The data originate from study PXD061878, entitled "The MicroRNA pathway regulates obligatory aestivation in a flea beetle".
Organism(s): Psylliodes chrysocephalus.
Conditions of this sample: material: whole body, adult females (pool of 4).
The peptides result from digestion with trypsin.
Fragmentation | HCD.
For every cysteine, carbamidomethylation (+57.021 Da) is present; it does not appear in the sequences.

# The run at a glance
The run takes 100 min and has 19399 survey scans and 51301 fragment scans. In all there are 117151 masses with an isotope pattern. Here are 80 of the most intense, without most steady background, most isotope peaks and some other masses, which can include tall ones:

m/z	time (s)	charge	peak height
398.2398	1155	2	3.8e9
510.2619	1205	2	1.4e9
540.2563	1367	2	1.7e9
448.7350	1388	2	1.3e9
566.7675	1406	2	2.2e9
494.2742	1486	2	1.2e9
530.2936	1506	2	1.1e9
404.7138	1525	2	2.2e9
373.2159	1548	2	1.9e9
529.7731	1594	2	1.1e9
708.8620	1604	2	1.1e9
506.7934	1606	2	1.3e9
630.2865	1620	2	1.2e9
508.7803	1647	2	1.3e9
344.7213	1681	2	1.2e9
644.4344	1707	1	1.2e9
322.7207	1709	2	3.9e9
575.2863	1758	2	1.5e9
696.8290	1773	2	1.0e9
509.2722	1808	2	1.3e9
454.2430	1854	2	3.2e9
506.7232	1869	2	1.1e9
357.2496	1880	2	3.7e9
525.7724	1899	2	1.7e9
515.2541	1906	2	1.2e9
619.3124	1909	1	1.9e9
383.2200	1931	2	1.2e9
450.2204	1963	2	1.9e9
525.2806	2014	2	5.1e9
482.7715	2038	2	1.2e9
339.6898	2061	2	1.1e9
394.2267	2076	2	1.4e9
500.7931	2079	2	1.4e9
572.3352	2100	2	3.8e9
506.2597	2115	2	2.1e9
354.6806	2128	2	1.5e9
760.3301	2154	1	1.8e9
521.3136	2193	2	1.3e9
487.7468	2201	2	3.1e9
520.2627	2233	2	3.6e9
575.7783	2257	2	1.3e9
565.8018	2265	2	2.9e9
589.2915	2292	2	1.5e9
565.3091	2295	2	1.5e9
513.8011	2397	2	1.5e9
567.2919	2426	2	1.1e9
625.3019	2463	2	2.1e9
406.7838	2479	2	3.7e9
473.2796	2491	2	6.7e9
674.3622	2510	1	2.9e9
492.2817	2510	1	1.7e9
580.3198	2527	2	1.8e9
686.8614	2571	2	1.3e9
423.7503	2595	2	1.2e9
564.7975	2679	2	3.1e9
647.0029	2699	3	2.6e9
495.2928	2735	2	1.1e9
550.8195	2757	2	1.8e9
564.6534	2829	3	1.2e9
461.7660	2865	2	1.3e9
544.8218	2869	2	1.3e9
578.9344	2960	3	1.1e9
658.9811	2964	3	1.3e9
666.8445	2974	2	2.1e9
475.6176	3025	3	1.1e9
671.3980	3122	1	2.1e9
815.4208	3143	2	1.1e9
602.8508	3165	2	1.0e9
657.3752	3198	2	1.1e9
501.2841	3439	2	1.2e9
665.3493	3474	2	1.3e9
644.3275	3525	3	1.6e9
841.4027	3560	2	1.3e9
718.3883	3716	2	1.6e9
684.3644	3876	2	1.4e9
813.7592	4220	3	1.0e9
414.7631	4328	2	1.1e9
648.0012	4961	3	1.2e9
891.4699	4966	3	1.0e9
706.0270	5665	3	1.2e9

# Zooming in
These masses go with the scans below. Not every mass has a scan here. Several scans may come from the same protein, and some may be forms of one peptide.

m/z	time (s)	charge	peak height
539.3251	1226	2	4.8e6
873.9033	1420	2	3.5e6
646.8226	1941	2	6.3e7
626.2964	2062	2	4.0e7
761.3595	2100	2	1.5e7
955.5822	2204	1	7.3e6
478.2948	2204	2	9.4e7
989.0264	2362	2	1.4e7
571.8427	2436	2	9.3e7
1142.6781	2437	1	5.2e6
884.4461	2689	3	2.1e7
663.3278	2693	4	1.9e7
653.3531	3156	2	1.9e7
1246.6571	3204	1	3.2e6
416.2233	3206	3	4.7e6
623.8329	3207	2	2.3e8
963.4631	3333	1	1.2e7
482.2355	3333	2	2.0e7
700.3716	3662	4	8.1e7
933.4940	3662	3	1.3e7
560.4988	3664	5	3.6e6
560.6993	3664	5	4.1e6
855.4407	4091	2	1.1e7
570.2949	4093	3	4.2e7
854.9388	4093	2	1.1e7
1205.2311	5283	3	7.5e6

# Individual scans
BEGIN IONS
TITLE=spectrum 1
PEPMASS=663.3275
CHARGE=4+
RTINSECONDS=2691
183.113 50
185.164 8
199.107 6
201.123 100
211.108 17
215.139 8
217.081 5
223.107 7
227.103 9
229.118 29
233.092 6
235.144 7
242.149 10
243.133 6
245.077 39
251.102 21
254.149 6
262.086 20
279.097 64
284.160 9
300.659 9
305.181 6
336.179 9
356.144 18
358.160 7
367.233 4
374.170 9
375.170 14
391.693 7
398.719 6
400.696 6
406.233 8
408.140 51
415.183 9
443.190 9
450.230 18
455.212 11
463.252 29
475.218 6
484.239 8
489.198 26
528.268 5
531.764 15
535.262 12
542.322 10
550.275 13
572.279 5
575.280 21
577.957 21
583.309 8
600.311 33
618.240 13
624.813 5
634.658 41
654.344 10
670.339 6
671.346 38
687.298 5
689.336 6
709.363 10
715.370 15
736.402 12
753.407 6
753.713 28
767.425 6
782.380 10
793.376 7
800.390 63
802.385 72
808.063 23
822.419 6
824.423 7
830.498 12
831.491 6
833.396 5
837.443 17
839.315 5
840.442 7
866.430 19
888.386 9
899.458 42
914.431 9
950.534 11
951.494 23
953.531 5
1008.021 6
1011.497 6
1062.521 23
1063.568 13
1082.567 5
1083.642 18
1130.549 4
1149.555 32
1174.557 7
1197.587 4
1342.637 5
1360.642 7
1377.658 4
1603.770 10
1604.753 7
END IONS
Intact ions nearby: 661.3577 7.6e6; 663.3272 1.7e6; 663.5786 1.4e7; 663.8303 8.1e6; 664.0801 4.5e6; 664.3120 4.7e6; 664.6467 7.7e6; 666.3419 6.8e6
Peptide: EVYDEIGIKPEEVSYVEAHGTGTK, 0.99
Source protein: Fatty acid synthase (PSYICH_LOCUS15116, A0A9P0DBQ1)
Peaks accounted for:
199.107 int(PE-CO)
201.123 a2
211.108 b2-H2O
215.139 int(EI-CO)
217.081 int(DE-CO)
223.107 int(SY-CO)
227.103 int(PE)
229.118 b2
233.092 int(SY-H2O)
243.133 int(EI)
245.077 int(DE)
251.102 int(SY)
279.097 int(YD)
300.659 y6++
305.181 y3
336.179 y7++
356.144 int(PEE)
358.160 int(DEI)
374.170 b3-H2O
391.693 y8-H2O++
400.696 y8++
406.233 y4
408.140 int(YDE)
415.183 int(DEIG)
450.230 y9++
455.212 int(PEEV)
463.252 y5
484.239 int(KPEE)
489.198 b4-H2O
531.764 y10++
535.262 y15+++
575.280 y11++
577.957 y16+++
600.311 y6
618.240 b5-H2O
624.813 y12++
634.658 y18+++
671.346 y7
689.336 y13++
715.370 y20+++
753.713 y21+++
782.380 y8-H2O
793.376 y15-H2O++
800.390 y8
802.385 y15++
808.063 y22+++
866.430 y16++
899.458 y9
951.494 y18++
1008.021 y19++
1062.521 y10
1149.555 y11
1360.642 y13-NH3
1377.658 y13
1603.770 y15

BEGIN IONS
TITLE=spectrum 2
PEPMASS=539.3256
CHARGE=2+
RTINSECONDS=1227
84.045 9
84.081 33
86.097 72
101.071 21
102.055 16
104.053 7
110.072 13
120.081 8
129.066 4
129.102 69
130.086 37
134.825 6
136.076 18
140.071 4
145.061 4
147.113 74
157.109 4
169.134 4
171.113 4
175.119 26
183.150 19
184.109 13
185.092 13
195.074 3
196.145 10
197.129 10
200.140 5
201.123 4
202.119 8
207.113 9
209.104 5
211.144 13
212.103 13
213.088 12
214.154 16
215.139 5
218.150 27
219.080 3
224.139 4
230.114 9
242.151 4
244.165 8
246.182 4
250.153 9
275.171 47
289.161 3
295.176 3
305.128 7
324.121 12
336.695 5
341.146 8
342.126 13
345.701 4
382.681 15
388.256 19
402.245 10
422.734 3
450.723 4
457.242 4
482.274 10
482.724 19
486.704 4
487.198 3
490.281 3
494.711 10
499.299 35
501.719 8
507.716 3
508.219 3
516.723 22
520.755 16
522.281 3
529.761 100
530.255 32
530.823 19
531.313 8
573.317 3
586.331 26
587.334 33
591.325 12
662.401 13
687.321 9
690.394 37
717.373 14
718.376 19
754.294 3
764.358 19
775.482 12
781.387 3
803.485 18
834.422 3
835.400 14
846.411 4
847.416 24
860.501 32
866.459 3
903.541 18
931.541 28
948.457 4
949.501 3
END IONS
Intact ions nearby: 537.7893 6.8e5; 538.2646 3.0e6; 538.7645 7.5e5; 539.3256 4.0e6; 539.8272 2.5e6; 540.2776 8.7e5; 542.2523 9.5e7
Peptide: RVYATVLGAK, 0.99
Source protein: Fatty acid synthase (PSYICH_LOCUS15116, A0A9P0DBQ1)
Peaks accounted for:
84.081 K-NH3 immonium
86.097 L/I immonium
129.102 y1-H2O
130.086 y1-NH3
136.076 Y immonium
147.113 y1
200.140 y2-H2O
201.123 y2-NH3
218.150 y2
242.151 int(LGA)
244.165 y5++
275.171 y3
336.695 b6-H2O++
345.701 b6++
388.256 y4
402.245 b7++
490.281 b4
573.317 b5-H2O
591.325 b5
662.401 a6
690.394 b6
775.482 a7
803.485 b7
860.501 b8
903.541 y9-H2O
931.541 b9
Apparently also in the isolation window: QTEMSPLNR/2 at m/z 538.26, with y1 175.119, b2 230.114, y2 289.161, y4 499.299, y5 586.331, y6 717.373, y7 846.411

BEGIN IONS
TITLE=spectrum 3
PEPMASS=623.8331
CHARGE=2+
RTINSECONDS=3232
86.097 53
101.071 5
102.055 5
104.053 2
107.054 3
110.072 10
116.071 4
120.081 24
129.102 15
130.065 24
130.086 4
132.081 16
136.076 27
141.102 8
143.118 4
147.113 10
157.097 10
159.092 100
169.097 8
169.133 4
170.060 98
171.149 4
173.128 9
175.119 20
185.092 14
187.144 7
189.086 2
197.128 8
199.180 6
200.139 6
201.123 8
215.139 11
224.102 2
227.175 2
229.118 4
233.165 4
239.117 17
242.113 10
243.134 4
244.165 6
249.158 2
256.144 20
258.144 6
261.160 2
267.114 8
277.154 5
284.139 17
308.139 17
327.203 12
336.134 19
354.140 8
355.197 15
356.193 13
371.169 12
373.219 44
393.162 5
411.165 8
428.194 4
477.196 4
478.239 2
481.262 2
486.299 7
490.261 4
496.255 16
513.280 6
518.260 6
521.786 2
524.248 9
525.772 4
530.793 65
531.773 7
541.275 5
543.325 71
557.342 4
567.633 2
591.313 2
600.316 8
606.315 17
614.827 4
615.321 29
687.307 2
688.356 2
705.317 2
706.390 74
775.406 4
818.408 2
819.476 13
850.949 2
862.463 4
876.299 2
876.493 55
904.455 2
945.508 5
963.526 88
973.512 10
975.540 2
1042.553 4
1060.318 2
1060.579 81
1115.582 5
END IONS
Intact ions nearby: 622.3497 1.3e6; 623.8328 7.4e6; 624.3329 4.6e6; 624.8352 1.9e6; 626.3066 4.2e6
Peptide: WPSGLYGLPTR, 0.99
Source protein: Fatty acid synthase (PSYICH_LOCUS15116, A0A9P0DBQ1)
Peaks accounted for:
86.097 L/I immonium
136.076 Y immonium
157.097 int(PS-CO)
159.092 W immonium
175.119 y1
185.092 int(PS)
224.102 int(PSG-H2O)
242.113 int(PSG)
249.158 int(LY-CO)
256.144 a2
258.144 int(SGL)
277.154 int(LY)
284.139 b2
355.197 int(PSGL)
356.193 y3-NH3
371.169 b3
373.219 y3
428.194 b4
486.299 y4
513.280 a5
518.260 int(PSGLY)
521.786 y10-H2O++
530.793 y10++
541.275 b5
543.325 y5
614.827 prec-H2O++
615.321 prec-NH3++
706.390 y6
819.476 y7
876.493 y8
945.508 y9-H2O
963.526 y9
1060.579 y10

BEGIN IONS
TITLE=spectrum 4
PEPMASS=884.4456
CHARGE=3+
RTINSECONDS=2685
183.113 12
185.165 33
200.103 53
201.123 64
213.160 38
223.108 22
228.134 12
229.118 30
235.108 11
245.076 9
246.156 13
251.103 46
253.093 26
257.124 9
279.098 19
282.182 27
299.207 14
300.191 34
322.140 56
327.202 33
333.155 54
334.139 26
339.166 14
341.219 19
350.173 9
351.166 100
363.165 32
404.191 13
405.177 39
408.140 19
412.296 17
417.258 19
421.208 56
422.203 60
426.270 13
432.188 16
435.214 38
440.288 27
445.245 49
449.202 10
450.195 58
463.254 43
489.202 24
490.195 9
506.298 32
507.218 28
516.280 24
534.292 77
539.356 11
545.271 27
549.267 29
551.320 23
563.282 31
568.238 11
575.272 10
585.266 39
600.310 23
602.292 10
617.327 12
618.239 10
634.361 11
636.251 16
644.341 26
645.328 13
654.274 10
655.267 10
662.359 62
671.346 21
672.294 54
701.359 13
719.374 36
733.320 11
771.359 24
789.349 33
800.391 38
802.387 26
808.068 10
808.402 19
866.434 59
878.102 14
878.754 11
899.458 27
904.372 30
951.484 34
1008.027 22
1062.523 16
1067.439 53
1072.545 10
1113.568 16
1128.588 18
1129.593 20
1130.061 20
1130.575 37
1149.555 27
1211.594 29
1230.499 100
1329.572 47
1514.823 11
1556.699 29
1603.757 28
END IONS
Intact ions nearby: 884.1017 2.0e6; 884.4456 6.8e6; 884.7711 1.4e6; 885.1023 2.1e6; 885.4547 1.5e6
Peptide: EVYDEIGIKPEEVSYVEAHGTGTK as its M+1 isotope, 0.90
Source protein: Fatty acid synthase (PSYICH_LOCUS15116, A0A9P0DBQ1)
Peaks accounted for:
201.123 a2
229.118 b2
299.207 int(GIK)
350.173 int(VSY)
408.140 int(YDE)
445.245 y5-H2O
463.254 y5
489.202 b4-H2O
600.310 y6
618.239 b5-H2O
636.251 b5
671.346 y7
800.391 y8
802.387 y15++
808.068 y22+++
808.402 y22+++ iso1
866.434 y16++
878.102 prec-H2O+++
899.458 y9
951.484 y18++
1008.027 y19++
1062.523 y10
1072.545 y20++
1130.061 y21++
1149.555 y11
1211.594 y22++
1603.757 y15

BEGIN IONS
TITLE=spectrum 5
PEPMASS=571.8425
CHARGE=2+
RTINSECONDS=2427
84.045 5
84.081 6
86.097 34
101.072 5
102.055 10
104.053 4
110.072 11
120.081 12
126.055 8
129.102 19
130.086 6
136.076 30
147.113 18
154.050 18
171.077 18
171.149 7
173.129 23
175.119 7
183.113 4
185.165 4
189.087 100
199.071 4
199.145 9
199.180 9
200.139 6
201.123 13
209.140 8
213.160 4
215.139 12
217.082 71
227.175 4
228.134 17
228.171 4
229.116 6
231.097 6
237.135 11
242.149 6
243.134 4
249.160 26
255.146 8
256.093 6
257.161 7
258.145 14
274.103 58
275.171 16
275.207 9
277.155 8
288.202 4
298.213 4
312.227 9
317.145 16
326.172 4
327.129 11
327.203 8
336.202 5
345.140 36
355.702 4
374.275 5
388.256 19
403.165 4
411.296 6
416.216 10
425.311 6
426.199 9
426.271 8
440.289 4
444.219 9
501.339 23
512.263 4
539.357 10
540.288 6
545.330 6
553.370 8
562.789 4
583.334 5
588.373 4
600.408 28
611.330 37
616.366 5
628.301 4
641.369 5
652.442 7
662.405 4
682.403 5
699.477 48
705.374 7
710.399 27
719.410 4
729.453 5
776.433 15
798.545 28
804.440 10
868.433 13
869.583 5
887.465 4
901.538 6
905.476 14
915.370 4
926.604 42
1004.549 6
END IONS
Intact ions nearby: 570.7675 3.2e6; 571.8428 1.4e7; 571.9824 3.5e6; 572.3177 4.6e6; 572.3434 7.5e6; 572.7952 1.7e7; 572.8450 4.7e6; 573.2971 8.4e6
Peptide: SEGAVVVLLQK, 0.99
Source protein: Fatty acid synthase (PSYICH_LOCUS15116, A0A9P0DBQ1)
Peaks accounted for:
84.045 E-H2O immonium
84.081 K-NH3 immonium
86.097 L/I immonium
101.072 Q immonium
102.055 E immonium
129.102 y1-H2O
130.086 y1-NH3
147.113 y1
171.149 int(VV-CO)
185.165 int(VL-CO)
189.087 a2
199.071 b2-H2O
199.145 int(VV)
199.180 int(LL-CO)
213.160 int(VL)
217.082 b2
227.175 int(LL)
228.134 int(GAV)
242.149 int(LQ)
256.093 b3-H2O
257.161 y2-H2O
258.145 y2-NH3
274.103 b3
275.171 y2
298.213 int(VVV)
312.227 int(VVL)
317.145 a4
327.129 b4-H2O
327.203 int(GAVV)
345.140 b4
388.256 y3
411.296 int(VVVL)
425.311 int(VVLL)
426.199 b5-H2O
501.339 y4
600.408 y5
699.477 y6
798.545 y7
869.583 y8
926.604 y9

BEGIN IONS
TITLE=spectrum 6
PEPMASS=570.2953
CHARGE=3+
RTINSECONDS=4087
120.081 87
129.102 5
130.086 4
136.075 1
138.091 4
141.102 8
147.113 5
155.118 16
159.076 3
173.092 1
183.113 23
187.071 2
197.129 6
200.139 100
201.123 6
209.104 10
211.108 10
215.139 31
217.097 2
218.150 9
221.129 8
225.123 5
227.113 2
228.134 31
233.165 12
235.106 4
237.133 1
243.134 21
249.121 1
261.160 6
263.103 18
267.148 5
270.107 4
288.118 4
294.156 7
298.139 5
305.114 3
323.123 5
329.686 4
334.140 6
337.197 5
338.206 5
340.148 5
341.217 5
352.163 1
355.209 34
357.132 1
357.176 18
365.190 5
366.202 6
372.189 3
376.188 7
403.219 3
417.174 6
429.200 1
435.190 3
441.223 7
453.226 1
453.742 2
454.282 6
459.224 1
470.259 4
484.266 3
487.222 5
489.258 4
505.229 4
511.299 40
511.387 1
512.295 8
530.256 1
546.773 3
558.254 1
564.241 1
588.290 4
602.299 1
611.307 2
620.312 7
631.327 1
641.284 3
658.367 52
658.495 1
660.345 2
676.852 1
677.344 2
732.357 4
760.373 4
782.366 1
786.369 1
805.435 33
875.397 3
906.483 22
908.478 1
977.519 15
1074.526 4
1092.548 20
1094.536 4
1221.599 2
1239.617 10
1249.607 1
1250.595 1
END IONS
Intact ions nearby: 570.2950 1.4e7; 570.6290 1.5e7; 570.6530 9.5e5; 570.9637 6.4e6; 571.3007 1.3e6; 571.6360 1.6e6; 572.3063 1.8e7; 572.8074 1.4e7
Peptide: NLELFDATFFGVHAK, 0.99
Source protein: Fatty acid synthase (PSYICH_LOCUS15116, A0A9P0DBQ1)
Peaks accounted for:
120.081 F immonium
129.102 y1-H2O
130.086 y1-NH3
147.113 y1
159.076 int(DA-CO)
173.092 int(AT)
187.071 int(DA)
200.139 a2
201.123 y2-NH3
209.104 int(HA)
211.108 b2-NH3
215.139 int(LE-CO)
218.150 y2
221.129 int(TF-CO)
225.123 int(LE-H2O)
228.134 b2
233.165 int(LF-CO)
235.106 int(FD-CO)
237.133 int(VH)
243.134 int(LE)
249.121 int(TF)
261.160 int(LF)
263.103 int(FD)
270.107 int(DAT-H2O)
288.118 int(DAT)
294.156 int(GVH)
329.686 y6++
334.140 int(FDA)
337.197 y3-H2O
340.148 b3-NH3
352.163 int(FFG)
355.209 y3
357.176 b3
365.190 int(GVHA)
376.188 int(LFD)
403.219 y7++
435.190 int(FDAT)
441.223 int(FGVH)
453.742 y8++
470.259 b4
505.229 int(ELFD)
511.299 y5
546.773 y10++
611.307 y11-H2O++
620.312 y11++
658.367 y6
676.852 y12++
732.357 b6
786.369 b7-NH3
805.435 y7
906.483 y8
977.519 y9
1074.526 y10-H2O
1092.548 y10
1221.599 y11-H2O
1239.617 y11

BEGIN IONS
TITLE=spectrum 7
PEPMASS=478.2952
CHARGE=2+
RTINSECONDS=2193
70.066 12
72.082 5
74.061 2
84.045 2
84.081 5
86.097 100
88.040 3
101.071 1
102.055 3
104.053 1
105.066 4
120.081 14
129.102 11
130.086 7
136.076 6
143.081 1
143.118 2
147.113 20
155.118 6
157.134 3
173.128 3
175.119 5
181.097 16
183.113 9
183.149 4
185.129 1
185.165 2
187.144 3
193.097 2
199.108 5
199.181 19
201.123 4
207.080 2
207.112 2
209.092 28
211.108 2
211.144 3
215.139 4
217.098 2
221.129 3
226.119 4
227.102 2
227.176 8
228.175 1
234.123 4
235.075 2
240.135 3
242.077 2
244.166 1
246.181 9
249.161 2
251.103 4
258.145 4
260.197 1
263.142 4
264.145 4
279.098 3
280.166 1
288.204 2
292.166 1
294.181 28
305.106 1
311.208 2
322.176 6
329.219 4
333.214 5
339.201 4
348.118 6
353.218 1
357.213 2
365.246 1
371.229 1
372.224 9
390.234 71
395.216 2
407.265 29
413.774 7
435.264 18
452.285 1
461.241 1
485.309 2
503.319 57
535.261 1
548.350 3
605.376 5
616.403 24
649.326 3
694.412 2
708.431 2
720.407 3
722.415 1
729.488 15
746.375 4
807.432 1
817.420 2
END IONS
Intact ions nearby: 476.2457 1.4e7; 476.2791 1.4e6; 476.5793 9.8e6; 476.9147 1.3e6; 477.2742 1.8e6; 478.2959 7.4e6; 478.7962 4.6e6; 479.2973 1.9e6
Peptide: EPLLIGSVK, 0.99
Source protein: Fatty acid synthase (PSYICH_LOCUS15116, A0A9P0DBQ1)
Peaks accounted for:
70.066 P immonium
72.082 V immonium
84.045 E-H2O immonium
84.081 K-NH3 immonium
86.097 L/I immonium
102.055 a1
129.102 y1-H2O
130.086 y1-NH3
147.113 y1
183.149 int(PL-CO)
199.108 a2
199.181 int(LL-CO)
209.092 b2-H2O
211.144 int(PL)
227.102 b2
227.176 int(LL)
240.135 int(IGS-H2O)
246.181 y2
258.145 int(IGS)
322.176 b3-H2O
333.214 y3
357.213 int(IGSV)
365.246 y7++
371.229 int(LIGS)
372.224 y4-H2O
390.234 y4
413.774 y8++
435.264 b4-H2O
485.309 y5-H2O
503.319 y5
616.403 y6
729.488 y7

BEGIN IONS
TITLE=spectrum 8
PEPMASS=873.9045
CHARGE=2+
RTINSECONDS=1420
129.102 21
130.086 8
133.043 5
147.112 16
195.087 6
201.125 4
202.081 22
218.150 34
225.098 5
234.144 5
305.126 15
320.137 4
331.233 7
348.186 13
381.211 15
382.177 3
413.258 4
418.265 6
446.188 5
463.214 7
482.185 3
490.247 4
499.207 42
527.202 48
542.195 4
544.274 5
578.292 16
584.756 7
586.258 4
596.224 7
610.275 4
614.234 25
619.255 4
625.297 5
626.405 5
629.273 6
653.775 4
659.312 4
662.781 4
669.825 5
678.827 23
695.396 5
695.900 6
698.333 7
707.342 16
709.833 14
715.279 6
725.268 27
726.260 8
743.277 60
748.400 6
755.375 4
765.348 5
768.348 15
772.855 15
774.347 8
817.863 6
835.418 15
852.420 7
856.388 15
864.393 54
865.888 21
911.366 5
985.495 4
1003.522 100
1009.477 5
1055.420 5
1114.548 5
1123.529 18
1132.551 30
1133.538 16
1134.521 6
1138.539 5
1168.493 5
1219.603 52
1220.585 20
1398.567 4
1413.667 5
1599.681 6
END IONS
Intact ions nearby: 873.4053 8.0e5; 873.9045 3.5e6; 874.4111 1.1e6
Peptide: SNMGHSEPASGLCSLAK as its M+1 isotope, 0.99
Source protein: Fatty acid synthase (PSYICH_LOCUS15116, A0A9P0DBQ1)
Peaks accounted for:
129.102 y1-H2O
130.086 y1-NH3
133.043 C(cam) immonium
147.112 y1
195.087 int(GH)
201.125 y2-NH3
202.081 b2
218.150 y2
225.098 int(HS)
305.126 a3
331.233 y3
418.265 y4
499.207 a5
527.202 b5
578.292 y5
584.756 b12++
596.224 b6-H2O
614.234 b6
669.825 y13-H2O++
678.827 y13++
698.333 y14-H2O++
707.342 y14++
715.279 a7
725.268 b7-H2O
743.277 b7
748.400 y7
772.855 y15++
864.393 prec-H2O++
911.366 b9
1003.522 y10
1055.420 b11
1114.548 y11-H2O
1132.551 y11
1168.493 b12
1219.603 y12
1413.667 y14
1599.681 b16

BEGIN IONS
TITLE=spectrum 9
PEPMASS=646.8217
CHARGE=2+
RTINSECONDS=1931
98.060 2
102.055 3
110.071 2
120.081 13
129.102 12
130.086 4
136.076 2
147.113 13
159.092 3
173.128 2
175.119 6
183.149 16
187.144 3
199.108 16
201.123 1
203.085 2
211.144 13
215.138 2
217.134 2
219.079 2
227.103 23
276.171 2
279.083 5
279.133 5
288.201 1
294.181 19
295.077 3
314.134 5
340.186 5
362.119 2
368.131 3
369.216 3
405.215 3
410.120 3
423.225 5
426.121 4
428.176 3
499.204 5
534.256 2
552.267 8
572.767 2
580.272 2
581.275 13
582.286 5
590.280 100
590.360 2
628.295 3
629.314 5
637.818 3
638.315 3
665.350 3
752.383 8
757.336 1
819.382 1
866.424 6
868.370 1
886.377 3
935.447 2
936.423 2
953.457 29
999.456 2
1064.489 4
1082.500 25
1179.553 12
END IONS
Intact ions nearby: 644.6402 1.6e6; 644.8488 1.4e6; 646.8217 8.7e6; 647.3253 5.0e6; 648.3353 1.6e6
Peptide: LPESNSIEEFK, 0.99
Source protein: Fatty acid synthase (PSYICH_LOCUS15116, A0A9P0DBQ1)
Peaks accounted for:
102.055 E immonium
120.081 F immonium
129.102 y1-H2O
130.086 y1-NH3
147.113 y1
173.128 int(SI-CO)
183.149 a2
199.108 int(PE-CO)
201.123 int(SI)
211.144 b2
227.103 int(PE)
276.171 y2-H2O
294.181 y2
314.134 int(PES)
340.186 b3
405.215 y3-H2O
423.225 y3
428.176 int(PESN)
534.256 y4-H2O
552.267 y4
581.275 y10-H2O++
590.280 y10++
628.295 b6
637.818 prec-H2O++
638.315 prec-NH3++
665.350 y5
752.383 y6
866.424 y7
935.447 y8-H2O
936.423 y8-NH3
953.457 y8
999.456 b9
1064.489 y9-H2O
1082.500 y9
1179.553 y10

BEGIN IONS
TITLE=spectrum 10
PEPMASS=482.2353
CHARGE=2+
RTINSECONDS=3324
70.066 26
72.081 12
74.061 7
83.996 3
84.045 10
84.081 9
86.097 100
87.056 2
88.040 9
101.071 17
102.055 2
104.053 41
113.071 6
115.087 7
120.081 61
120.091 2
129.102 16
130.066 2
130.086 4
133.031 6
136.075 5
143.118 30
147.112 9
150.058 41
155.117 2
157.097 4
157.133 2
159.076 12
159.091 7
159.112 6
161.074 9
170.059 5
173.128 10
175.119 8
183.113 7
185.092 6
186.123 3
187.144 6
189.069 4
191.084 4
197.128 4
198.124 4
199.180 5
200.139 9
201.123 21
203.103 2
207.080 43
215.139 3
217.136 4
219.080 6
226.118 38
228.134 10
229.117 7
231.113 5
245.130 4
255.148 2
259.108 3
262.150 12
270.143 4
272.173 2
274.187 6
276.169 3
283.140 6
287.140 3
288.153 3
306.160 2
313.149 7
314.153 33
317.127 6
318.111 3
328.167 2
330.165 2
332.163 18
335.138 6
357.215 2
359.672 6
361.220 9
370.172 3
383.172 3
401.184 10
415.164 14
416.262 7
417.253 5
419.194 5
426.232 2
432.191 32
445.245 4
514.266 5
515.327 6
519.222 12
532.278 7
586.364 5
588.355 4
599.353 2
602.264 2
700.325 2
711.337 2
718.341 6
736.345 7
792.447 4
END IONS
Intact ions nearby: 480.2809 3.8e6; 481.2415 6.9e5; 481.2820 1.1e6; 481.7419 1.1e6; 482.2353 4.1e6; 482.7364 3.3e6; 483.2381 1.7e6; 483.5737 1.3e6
Peptide: LSMLSPQGM, 0.99
Source protein: Fatty acid synthase (PSYICH_LOCUS15116, A0A9P0DBQ1)
Peaks accounted for:
70.066 P immonium
84.045 Q-NH3 immonium
86.097 L/I immonium
101.071 Q immonium
104.053 M immonium
150.058 y1
157.097 int(SP-CO)
173.128 a2
183.113 b2-H2O
185.092 int(SP)
189.069 y2-H2O
191.084 int(SM-CO)
198.124 int(PQ-CO)
201.123 b2
207.080 y2
217.136 int(ML-CO)
219.080 int(SM)
226.118 int(PQ)
245.130 int(ML)
283.140 int(PQG)
313.149 int(SPQ)
314.153 b3-H2O
317.127 y3-H2O
318.111 y3-NH3
332.163 b3
335.138 y3
370.172 int(SPQG)
415.164 y4-NH3
417.253 a4
419.194 int(SMLS)
426.232 int(LSPQ)
432.191 y4
445.245 b4
514.266 b5-H2O
519.222 y5
532.278 b5

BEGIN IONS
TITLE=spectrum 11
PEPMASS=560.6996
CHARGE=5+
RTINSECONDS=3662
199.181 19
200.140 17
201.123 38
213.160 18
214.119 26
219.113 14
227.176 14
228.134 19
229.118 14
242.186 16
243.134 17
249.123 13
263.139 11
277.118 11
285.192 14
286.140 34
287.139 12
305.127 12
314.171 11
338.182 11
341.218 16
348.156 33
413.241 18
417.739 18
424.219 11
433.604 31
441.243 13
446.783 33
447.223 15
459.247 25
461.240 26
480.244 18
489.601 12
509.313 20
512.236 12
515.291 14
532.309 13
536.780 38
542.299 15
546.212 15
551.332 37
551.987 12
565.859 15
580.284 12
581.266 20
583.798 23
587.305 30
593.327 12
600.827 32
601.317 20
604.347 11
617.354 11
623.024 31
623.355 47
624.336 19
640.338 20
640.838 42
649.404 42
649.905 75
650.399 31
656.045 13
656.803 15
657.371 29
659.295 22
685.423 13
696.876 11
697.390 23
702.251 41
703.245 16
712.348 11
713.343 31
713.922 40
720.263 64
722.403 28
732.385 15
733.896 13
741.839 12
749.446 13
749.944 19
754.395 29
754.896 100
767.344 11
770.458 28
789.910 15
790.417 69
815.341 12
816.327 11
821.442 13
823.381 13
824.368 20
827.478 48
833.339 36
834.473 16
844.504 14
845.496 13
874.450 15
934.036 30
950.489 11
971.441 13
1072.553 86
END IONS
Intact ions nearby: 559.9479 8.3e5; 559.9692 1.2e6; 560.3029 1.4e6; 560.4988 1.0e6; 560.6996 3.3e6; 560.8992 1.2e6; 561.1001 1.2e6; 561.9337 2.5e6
Peptide: TGQCDSAIVGGVNLLLKPTSSLQFHR as its M+1 isotope, 0.99
Source protein: Fatty acid synthase (PSYICH_LOCUS15116, A0A9P0DBQ1)
Peaks accounted for:
214.119 int(VGG)
286.140 int(PTS)
287.139 b3
341.218 int(NLL)
459.247 y3
536.780 y9++
551.987 y14+++
587.305 y4
600.827 y10++
623.024 y17+++
623.355 y17+++ iso1
656.045 y18+++
657.371 y11++
702.251 b7-H2O
703.245 b7-NH3
713.922 y12++
720.263 b7
770.458 y13++
815.341 b8-H2O
816.327 b8-NH3
827.478 y14++
833.339 b8
874.450 y7
934.036 y17++
971.441 b10-H2O
1072.553 y9

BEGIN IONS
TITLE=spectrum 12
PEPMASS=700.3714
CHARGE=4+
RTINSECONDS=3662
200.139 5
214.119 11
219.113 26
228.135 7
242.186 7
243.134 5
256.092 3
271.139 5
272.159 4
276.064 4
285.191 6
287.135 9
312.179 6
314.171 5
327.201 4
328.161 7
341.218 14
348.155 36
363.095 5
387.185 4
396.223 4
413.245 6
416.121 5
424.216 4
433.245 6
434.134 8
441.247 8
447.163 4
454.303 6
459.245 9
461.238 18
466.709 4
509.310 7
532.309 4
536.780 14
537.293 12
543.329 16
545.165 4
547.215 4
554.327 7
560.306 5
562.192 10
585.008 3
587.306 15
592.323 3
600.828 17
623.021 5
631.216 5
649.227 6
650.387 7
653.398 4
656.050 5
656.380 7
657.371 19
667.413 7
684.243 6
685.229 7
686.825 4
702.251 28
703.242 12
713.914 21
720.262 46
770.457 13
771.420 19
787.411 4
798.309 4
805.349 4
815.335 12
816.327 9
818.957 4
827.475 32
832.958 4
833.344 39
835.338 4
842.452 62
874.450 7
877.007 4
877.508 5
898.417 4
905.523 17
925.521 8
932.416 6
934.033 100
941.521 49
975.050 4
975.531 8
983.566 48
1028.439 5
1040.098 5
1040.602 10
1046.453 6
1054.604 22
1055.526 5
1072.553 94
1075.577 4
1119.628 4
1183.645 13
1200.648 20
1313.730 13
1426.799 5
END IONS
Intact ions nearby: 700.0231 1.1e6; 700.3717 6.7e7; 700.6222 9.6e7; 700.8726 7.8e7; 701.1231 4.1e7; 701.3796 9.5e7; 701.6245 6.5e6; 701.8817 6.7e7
Peptide: TGQCDSAIVGGVNLLLKPTSSLQFHR, 0.99
Source protein: Fatty acid synthase (PSYICH_LOCUS15116, A0A9P0DBQ1)
Peaks accounted for:
200.139 int(NL-CO)
214.119 int(VN)
228.135 int(NL)
242.186 int(LK)
271.139 int(GVN)
272.159 int(SAI)
276.064 int(CD)
287.135 b3
312.179 y2
327.201 int(VNL)
328.161 int(GGVN)
341.218 int(NLL)
363.095 int(CDS)
387.185 int(DSAI)
434.134 int(CDSA)
447.163 b4
454.303 int(NLLL)
459.245 y3
536.780 y9++
545.165 b5-NH3
562.192 b5
585.008 y15+++
587.306 y4
592.323 y10-NH3++
600.828 y10++
623.021 y17+++
631.216 b6-H2O
649.227 b6
656.050 y18+++
656.380 y18+++ iso1
657.371 y11++
702.251 b7-H2O
703.242 b7-NH3
713.914 y12++
720.262 b7
770.457 y13++
787.411 y6
805.349 a8
815.335 b8-H2O
816.327 b8-NH3
818.957 y14-NH3++
827.475 y14++
833.344 b8
874.450 y7
877.007 y15++
877.508 y15++ iso1
905.523 y16++
925.521 y17-NH3++
932.416 b9
934.033 y17++
975.050 y18-NH3++
983.566 y18++
1028.439 b11-H2O
1040.098 y19++
1040.602 y19++ iso1
1046.453 b11
1055.526 y9-NH3
1072.553 y9
1200.648 y10
1313.730 y11
1426.799 y12

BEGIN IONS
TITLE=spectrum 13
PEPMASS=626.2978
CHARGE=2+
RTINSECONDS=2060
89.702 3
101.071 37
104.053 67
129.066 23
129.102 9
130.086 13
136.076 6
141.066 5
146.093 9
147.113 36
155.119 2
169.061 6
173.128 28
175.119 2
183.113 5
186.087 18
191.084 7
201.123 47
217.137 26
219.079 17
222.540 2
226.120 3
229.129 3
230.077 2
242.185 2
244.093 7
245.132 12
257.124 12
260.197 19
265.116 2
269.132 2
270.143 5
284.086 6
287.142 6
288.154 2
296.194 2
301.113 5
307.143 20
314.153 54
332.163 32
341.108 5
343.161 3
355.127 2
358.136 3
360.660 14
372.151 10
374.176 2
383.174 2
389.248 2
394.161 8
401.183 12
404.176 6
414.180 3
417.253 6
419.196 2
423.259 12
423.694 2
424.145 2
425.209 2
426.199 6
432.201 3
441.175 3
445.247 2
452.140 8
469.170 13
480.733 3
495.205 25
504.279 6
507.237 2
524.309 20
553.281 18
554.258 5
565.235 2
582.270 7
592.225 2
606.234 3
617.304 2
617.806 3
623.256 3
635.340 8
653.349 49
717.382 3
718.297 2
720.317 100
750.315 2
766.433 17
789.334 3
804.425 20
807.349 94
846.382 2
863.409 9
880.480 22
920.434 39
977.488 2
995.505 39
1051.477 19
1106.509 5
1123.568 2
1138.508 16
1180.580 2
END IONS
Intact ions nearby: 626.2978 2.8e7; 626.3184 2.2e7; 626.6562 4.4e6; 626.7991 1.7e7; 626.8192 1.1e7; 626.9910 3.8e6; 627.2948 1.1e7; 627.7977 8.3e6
Compared with scan 10, this peptide measures about 288.13 Da heavier. Shared peaks include that scan's b2, b3 and b4. Shifted by that mass: scan 10's y2 to 495.205 (y4 here), y4 to 720.317 (y6 here), y5 to 807.349 (y7 here).
Peptide: LSMLSPQGMCK, 0.99
Source protein: Fatty acid synthase (PSYICH_LOCUS15116, A0A9P0DBQ1)
Peaks accounted for:
101.071 Q immonium
104.053 M immonium
129.102 y1-H2O
130.086 y1-NH3
147.113 y1
173.128 a2
183.113 b2-H2O
186.087 int(QG)
191.084 int(SM-CO)
201.123 b2
217.137 int(ML-CO)
219.079 int(SM)
226.120 int(PQ)
245.132 int(ML)
307.143 y2
314.153 b3-H2O
332.163 b3
360.660 y6++
404.176 y7++
414.180 int(PQGM)
417.253 a4
419.196 int(SMLS)
445.247 b4
495.205 y4
606.234 y5-NH3
720.317 y6
789.334 y7-H2O
807.349 y7
920.434 y8
1051.477 y9
1138.508 y10
Apparently also in the isolation window: AGQDNIETYLK/2 at m/z 626.32, with b2 129.066, b3 257.124, y2 260.197, b4 372.151, y3 423.259, y4 524.309, y5 653.349, y6 766.433, y7 880.480, y8 995.505, y9 1123.568, y10 1180.580

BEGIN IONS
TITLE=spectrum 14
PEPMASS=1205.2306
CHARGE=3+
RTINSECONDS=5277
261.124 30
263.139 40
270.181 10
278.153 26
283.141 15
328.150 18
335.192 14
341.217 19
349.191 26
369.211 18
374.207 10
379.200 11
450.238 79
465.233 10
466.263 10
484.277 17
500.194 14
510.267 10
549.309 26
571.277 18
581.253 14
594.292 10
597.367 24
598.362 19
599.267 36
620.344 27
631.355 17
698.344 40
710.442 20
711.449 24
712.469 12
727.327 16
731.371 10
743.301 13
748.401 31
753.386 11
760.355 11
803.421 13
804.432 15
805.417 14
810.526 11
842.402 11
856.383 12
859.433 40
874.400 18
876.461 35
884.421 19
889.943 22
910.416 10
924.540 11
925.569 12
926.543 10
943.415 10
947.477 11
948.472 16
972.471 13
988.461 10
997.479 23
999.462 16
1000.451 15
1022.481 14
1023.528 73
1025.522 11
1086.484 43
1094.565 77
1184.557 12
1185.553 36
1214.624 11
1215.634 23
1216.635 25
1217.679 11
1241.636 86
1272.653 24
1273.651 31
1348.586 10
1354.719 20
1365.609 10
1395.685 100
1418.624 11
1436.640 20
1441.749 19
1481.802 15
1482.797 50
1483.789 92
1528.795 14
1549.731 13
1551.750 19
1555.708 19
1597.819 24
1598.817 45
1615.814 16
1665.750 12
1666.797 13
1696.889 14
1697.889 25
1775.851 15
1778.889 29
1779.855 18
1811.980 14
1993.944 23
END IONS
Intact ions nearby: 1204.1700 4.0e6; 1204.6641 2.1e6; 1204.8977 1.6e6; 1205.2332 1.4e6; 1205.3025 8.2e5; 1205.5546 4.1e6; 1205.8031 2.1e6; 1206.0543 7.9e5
Peptide: ISYTFDFSGPSYAIDTACSSSLFAFQQAVTAMK as its M+2 isotope, 0.99
Source protein: Fatty acid synthase (PSYICH_LOCUS15116, A0A9P0DBQ1)
Peaks accounted for:
261.124 y2-NH3
278.153 y2
349.191 y3
450.238 y4
465.233 b4
549.309 y5
594.292 b5-H2O
620.344 y6
727.327 b6
731.371 y7-NH3
748.401 y7
856.383 b7-H2O
859.433 y8-NH3
874.400 b7
876.461 y8
943.415 b8-H2O
1000.451 b9-H2O
1023.528 y9
1094.565 y10
1241.636 y11
1354.719 y12
1365.609 b12
1418.624 b13-H2O
1436.640 b13
1441.749 y13
1528.795 y14
1549.731 b14
1597.819 y15-H2O
1598.817 y15-H2O iso1
1615.814 y15
1775.851 y16

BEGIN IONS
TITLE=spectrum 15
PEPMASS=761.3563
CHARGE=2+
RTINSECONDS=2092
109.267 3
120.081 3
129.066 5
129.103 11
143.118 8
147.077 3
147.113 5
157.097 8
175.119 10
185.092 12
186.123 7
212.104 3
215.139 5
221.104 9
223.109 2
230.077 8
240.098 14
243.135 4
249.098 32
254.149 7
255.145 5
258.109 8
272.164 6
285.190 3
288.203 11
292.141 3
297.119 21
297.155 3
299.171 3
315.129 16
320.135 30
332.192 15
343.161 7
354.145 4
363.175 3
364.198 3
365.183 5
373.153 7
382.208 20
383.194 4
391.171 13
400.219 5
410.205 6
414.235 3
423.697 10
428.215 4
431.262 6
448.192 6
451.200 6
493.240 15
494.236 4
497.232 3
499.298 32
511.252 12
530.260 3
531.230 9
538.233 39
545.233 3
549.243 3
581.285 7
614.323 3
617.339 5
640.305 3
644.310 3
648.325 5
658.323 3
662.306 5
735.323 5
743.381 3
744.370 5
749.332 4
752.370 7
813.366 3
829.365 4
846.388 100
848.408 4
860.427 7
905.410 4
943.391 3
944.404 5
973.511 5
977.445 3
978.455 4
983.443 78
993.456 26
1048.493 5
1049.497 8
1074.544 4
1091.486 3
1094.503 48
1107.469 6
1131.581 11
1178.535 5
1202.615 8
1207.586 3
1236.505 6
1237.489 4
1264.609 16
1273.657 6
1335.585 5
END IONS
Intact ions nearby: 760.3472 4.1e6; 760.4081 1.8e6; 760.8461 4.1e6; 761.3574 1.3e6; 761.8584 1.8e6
Peptide: EQGITFPSGGMQNR, 0.99
Source protein: Fatty acid synthase (PSYICH_LOCUS15116, A0A9P0DBQ1)
Peaks accounted for:
120.081 F immonium
175.119 y1
240.098 b2-H2O
258.109 b2
297.119 b3-H2O
299.171 int(QGI)
315.129 b3
400.219 a4
410.205 b4-H2O
423.697 y8++
428.215 b4
497.232 y9++
511.252 b5-H2O
531.230 y4-NH3
658.323 b6-H2O
662.306 y6
749.332 y7
829.365 y8-NH3
846.388 y8
993.456 y9
1094.503 y10
1207.586 y11
1264.609 y12

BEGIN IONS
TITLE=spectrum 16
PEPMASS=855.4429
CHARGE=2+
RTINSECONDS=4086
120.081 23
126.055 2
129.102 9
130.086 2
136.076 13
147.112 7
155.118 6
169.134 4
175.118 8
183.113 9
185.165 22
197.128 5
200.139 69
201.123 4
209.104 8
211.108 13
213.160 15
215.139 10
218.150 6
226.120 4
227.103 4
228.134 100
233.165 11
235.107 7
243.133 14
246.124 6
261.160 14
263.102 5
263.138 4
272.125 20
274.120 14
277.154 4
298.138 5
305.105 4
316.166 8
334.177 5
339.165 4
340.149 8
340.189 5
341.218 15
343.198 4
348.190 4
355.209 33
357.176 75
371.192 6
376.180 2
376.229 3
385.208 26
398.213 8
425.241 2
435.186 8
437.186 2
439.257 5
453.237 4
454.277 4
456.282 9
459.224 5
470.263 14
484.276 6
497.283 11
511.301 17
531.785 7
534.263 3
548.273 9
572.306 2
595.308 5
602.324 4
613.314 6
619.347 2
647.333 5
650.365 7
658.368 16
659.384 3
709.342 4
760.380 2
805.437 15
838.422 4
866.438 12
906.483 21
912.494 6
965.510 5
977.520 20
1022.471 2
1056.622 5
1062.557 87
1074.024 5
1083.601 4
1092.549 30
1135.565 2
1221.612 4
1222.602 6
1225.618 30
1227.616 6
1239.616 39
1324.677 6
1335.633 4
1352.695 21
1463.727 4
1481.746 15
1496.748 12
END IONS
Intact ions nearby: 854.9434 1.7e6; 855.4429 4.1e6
Peptide: NLELFDATFFGVHAK as its M+1 isotope, 0.99
Source protein: Fatty acid synthase (PSYICH_LOCUS15116, A0A9P0DBQ1)
Peaks accounted for:
120.081 F immonium
129.102 y1-H2O
130.086 y1-NH3
147.112 y1
200.139 a2
201.123 y2-NH3
209.104 int(HA)
211.108 b2-NH3
215.139 int(LE-CO)
218.150 y2
228.134 b2
233.165 int(LF-CO)
235.107 int(FD-CO)
243.133 int(LE)
261.160 int(LF)
263.102 int(FD)
339.165 b3-H2O
340.149 b3-NH3
355.209 y3
357.176 b3
435.186 int(FDAT)
453.237 b4-NH3
454.277 y4
470.263 b4
511.301 y5
658.368 y6
805.437 y7
906.483 y8
977.520 y9
1092.549 y10
1221.612 y11-H2O
1239.616 y11
1352.695 y12
1463.727 y13-H2O
1481.746 y13

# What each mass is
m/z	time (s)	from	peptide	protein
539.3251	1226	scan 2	RVYATVLGAK	Fatty acid synthase (A0A9P0DBQ1)
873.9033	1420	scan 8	SNMGHSEPASGLCSLAK as its M+1 isotope	Fatty acid synthase (A0A9P0DBQ1)
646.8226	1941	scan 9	LPESNSIEEFK	Fatty acid synthase (A0A9P0DBQ1)
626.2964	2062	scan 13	LSMLSPQGMCK	Fatty acid synthase (A0A9P0DBQ1)
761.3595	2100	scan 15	EQGITFPSGGMQNR	Fatty acid synthase (A0A9P0DBQ1)
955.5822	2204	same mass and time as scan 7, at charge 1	EPLLIGSVK	Fatty acid synthase (A0A9P0DBQ1)
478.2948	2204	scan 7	EPLLIGSVK	Fatty acid synthase (A0A9P0DBQ1)
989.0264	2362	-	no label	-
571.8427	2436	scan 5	SEGAVVVLLQK	Fatty acid synthase (A0A9P0DBQ1)
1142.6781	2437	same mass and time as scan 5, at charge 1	SEGAVVVLLQK	Fatty acid synthase (A0A9P0DBQ1)
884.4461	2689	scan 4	EVYDEIGIKPEEVSYVEAHGTGTK as its M+1 isotope	Fatty acid synthase (A0A9P0DBQ1)
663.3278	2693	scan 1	EVYDEIGIKPEEVSYVEAHGTGTK	Fatty acid synthase (A0A9P0DBQ1)
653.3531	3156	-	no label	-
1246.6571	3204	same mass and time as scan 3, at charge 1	WPSGLYGLPTR	Fatty acid synthase (A0A9P0DBQ1)
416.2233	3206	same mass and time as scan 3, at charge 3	WPSGLYGLPTR	Fatty acid synthase (A0A9P0DBQ1)
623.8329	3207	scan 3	WPSGLYGLPTR	Fatty acid synthase (A0A9P0DBQ1)
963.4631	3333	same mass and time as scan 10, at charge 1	LSMLSPQGM	Fatty acid synthase (A0A9P0DBQ1)
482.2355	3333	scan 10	LSMLSPQGM	Fatty acid synthase (A0A9P0DBQ1)
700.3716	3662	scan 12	TGQCDSAIVGGVNLLLKPTSSLQFHR	Fatty acid synthase (A0A9P0DBQ1)
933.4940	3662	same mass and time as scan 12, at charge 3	TGQCDSAIVGGVNLLLKPTSSLQFHR	Fatty acid synthase (A0A9P0DBQ1)
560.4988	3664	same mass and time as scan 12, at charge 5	TGQCDSAIVGGVNLLLKPTSSLQFHR	Fatty acid synthase (A0A9P0DBQ1)
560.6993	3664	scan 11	TGQCDSAIVGGVNLLLKPTSSLQFHR as its M+1 isotope	Fatty acid synthase (A0A9P0DBQ1)
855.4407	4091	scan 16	NLELFDATFFGVHAK as its M+1 isotope	Fatty acid synthase (A0A9P0DBQ1)
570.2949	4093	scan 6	NLELFDATFFGVHAK	Fatty acid synthase (A0A9P0DBQ1)
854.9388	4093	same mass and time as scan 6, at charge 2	NLELFDATFFGVHAK	Fatty acid synthase (A0A9P0DBQ1)
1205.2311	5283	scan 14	ISYTFDFSGPSYAIDTACSSSLFAFQQAVTAMK as its M+2 isotope	Fatty acid synthase (A0A9P0DBQ1)

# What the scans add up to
- Scans 1, 2, 3, 4, 5, 6, 7, 8, 9, 10, 11, 12, 13, 14, 15 and 16: 13 peptides of Fatty acid synthase (PSYICH_LOCUS15116, A0A9P0DBQ1). These scans cover residues 29-39, 56-66, 72-86, 160-229, 241-251, 257-266, 274-287, 291-314 and 334-359 of its 2380 residues.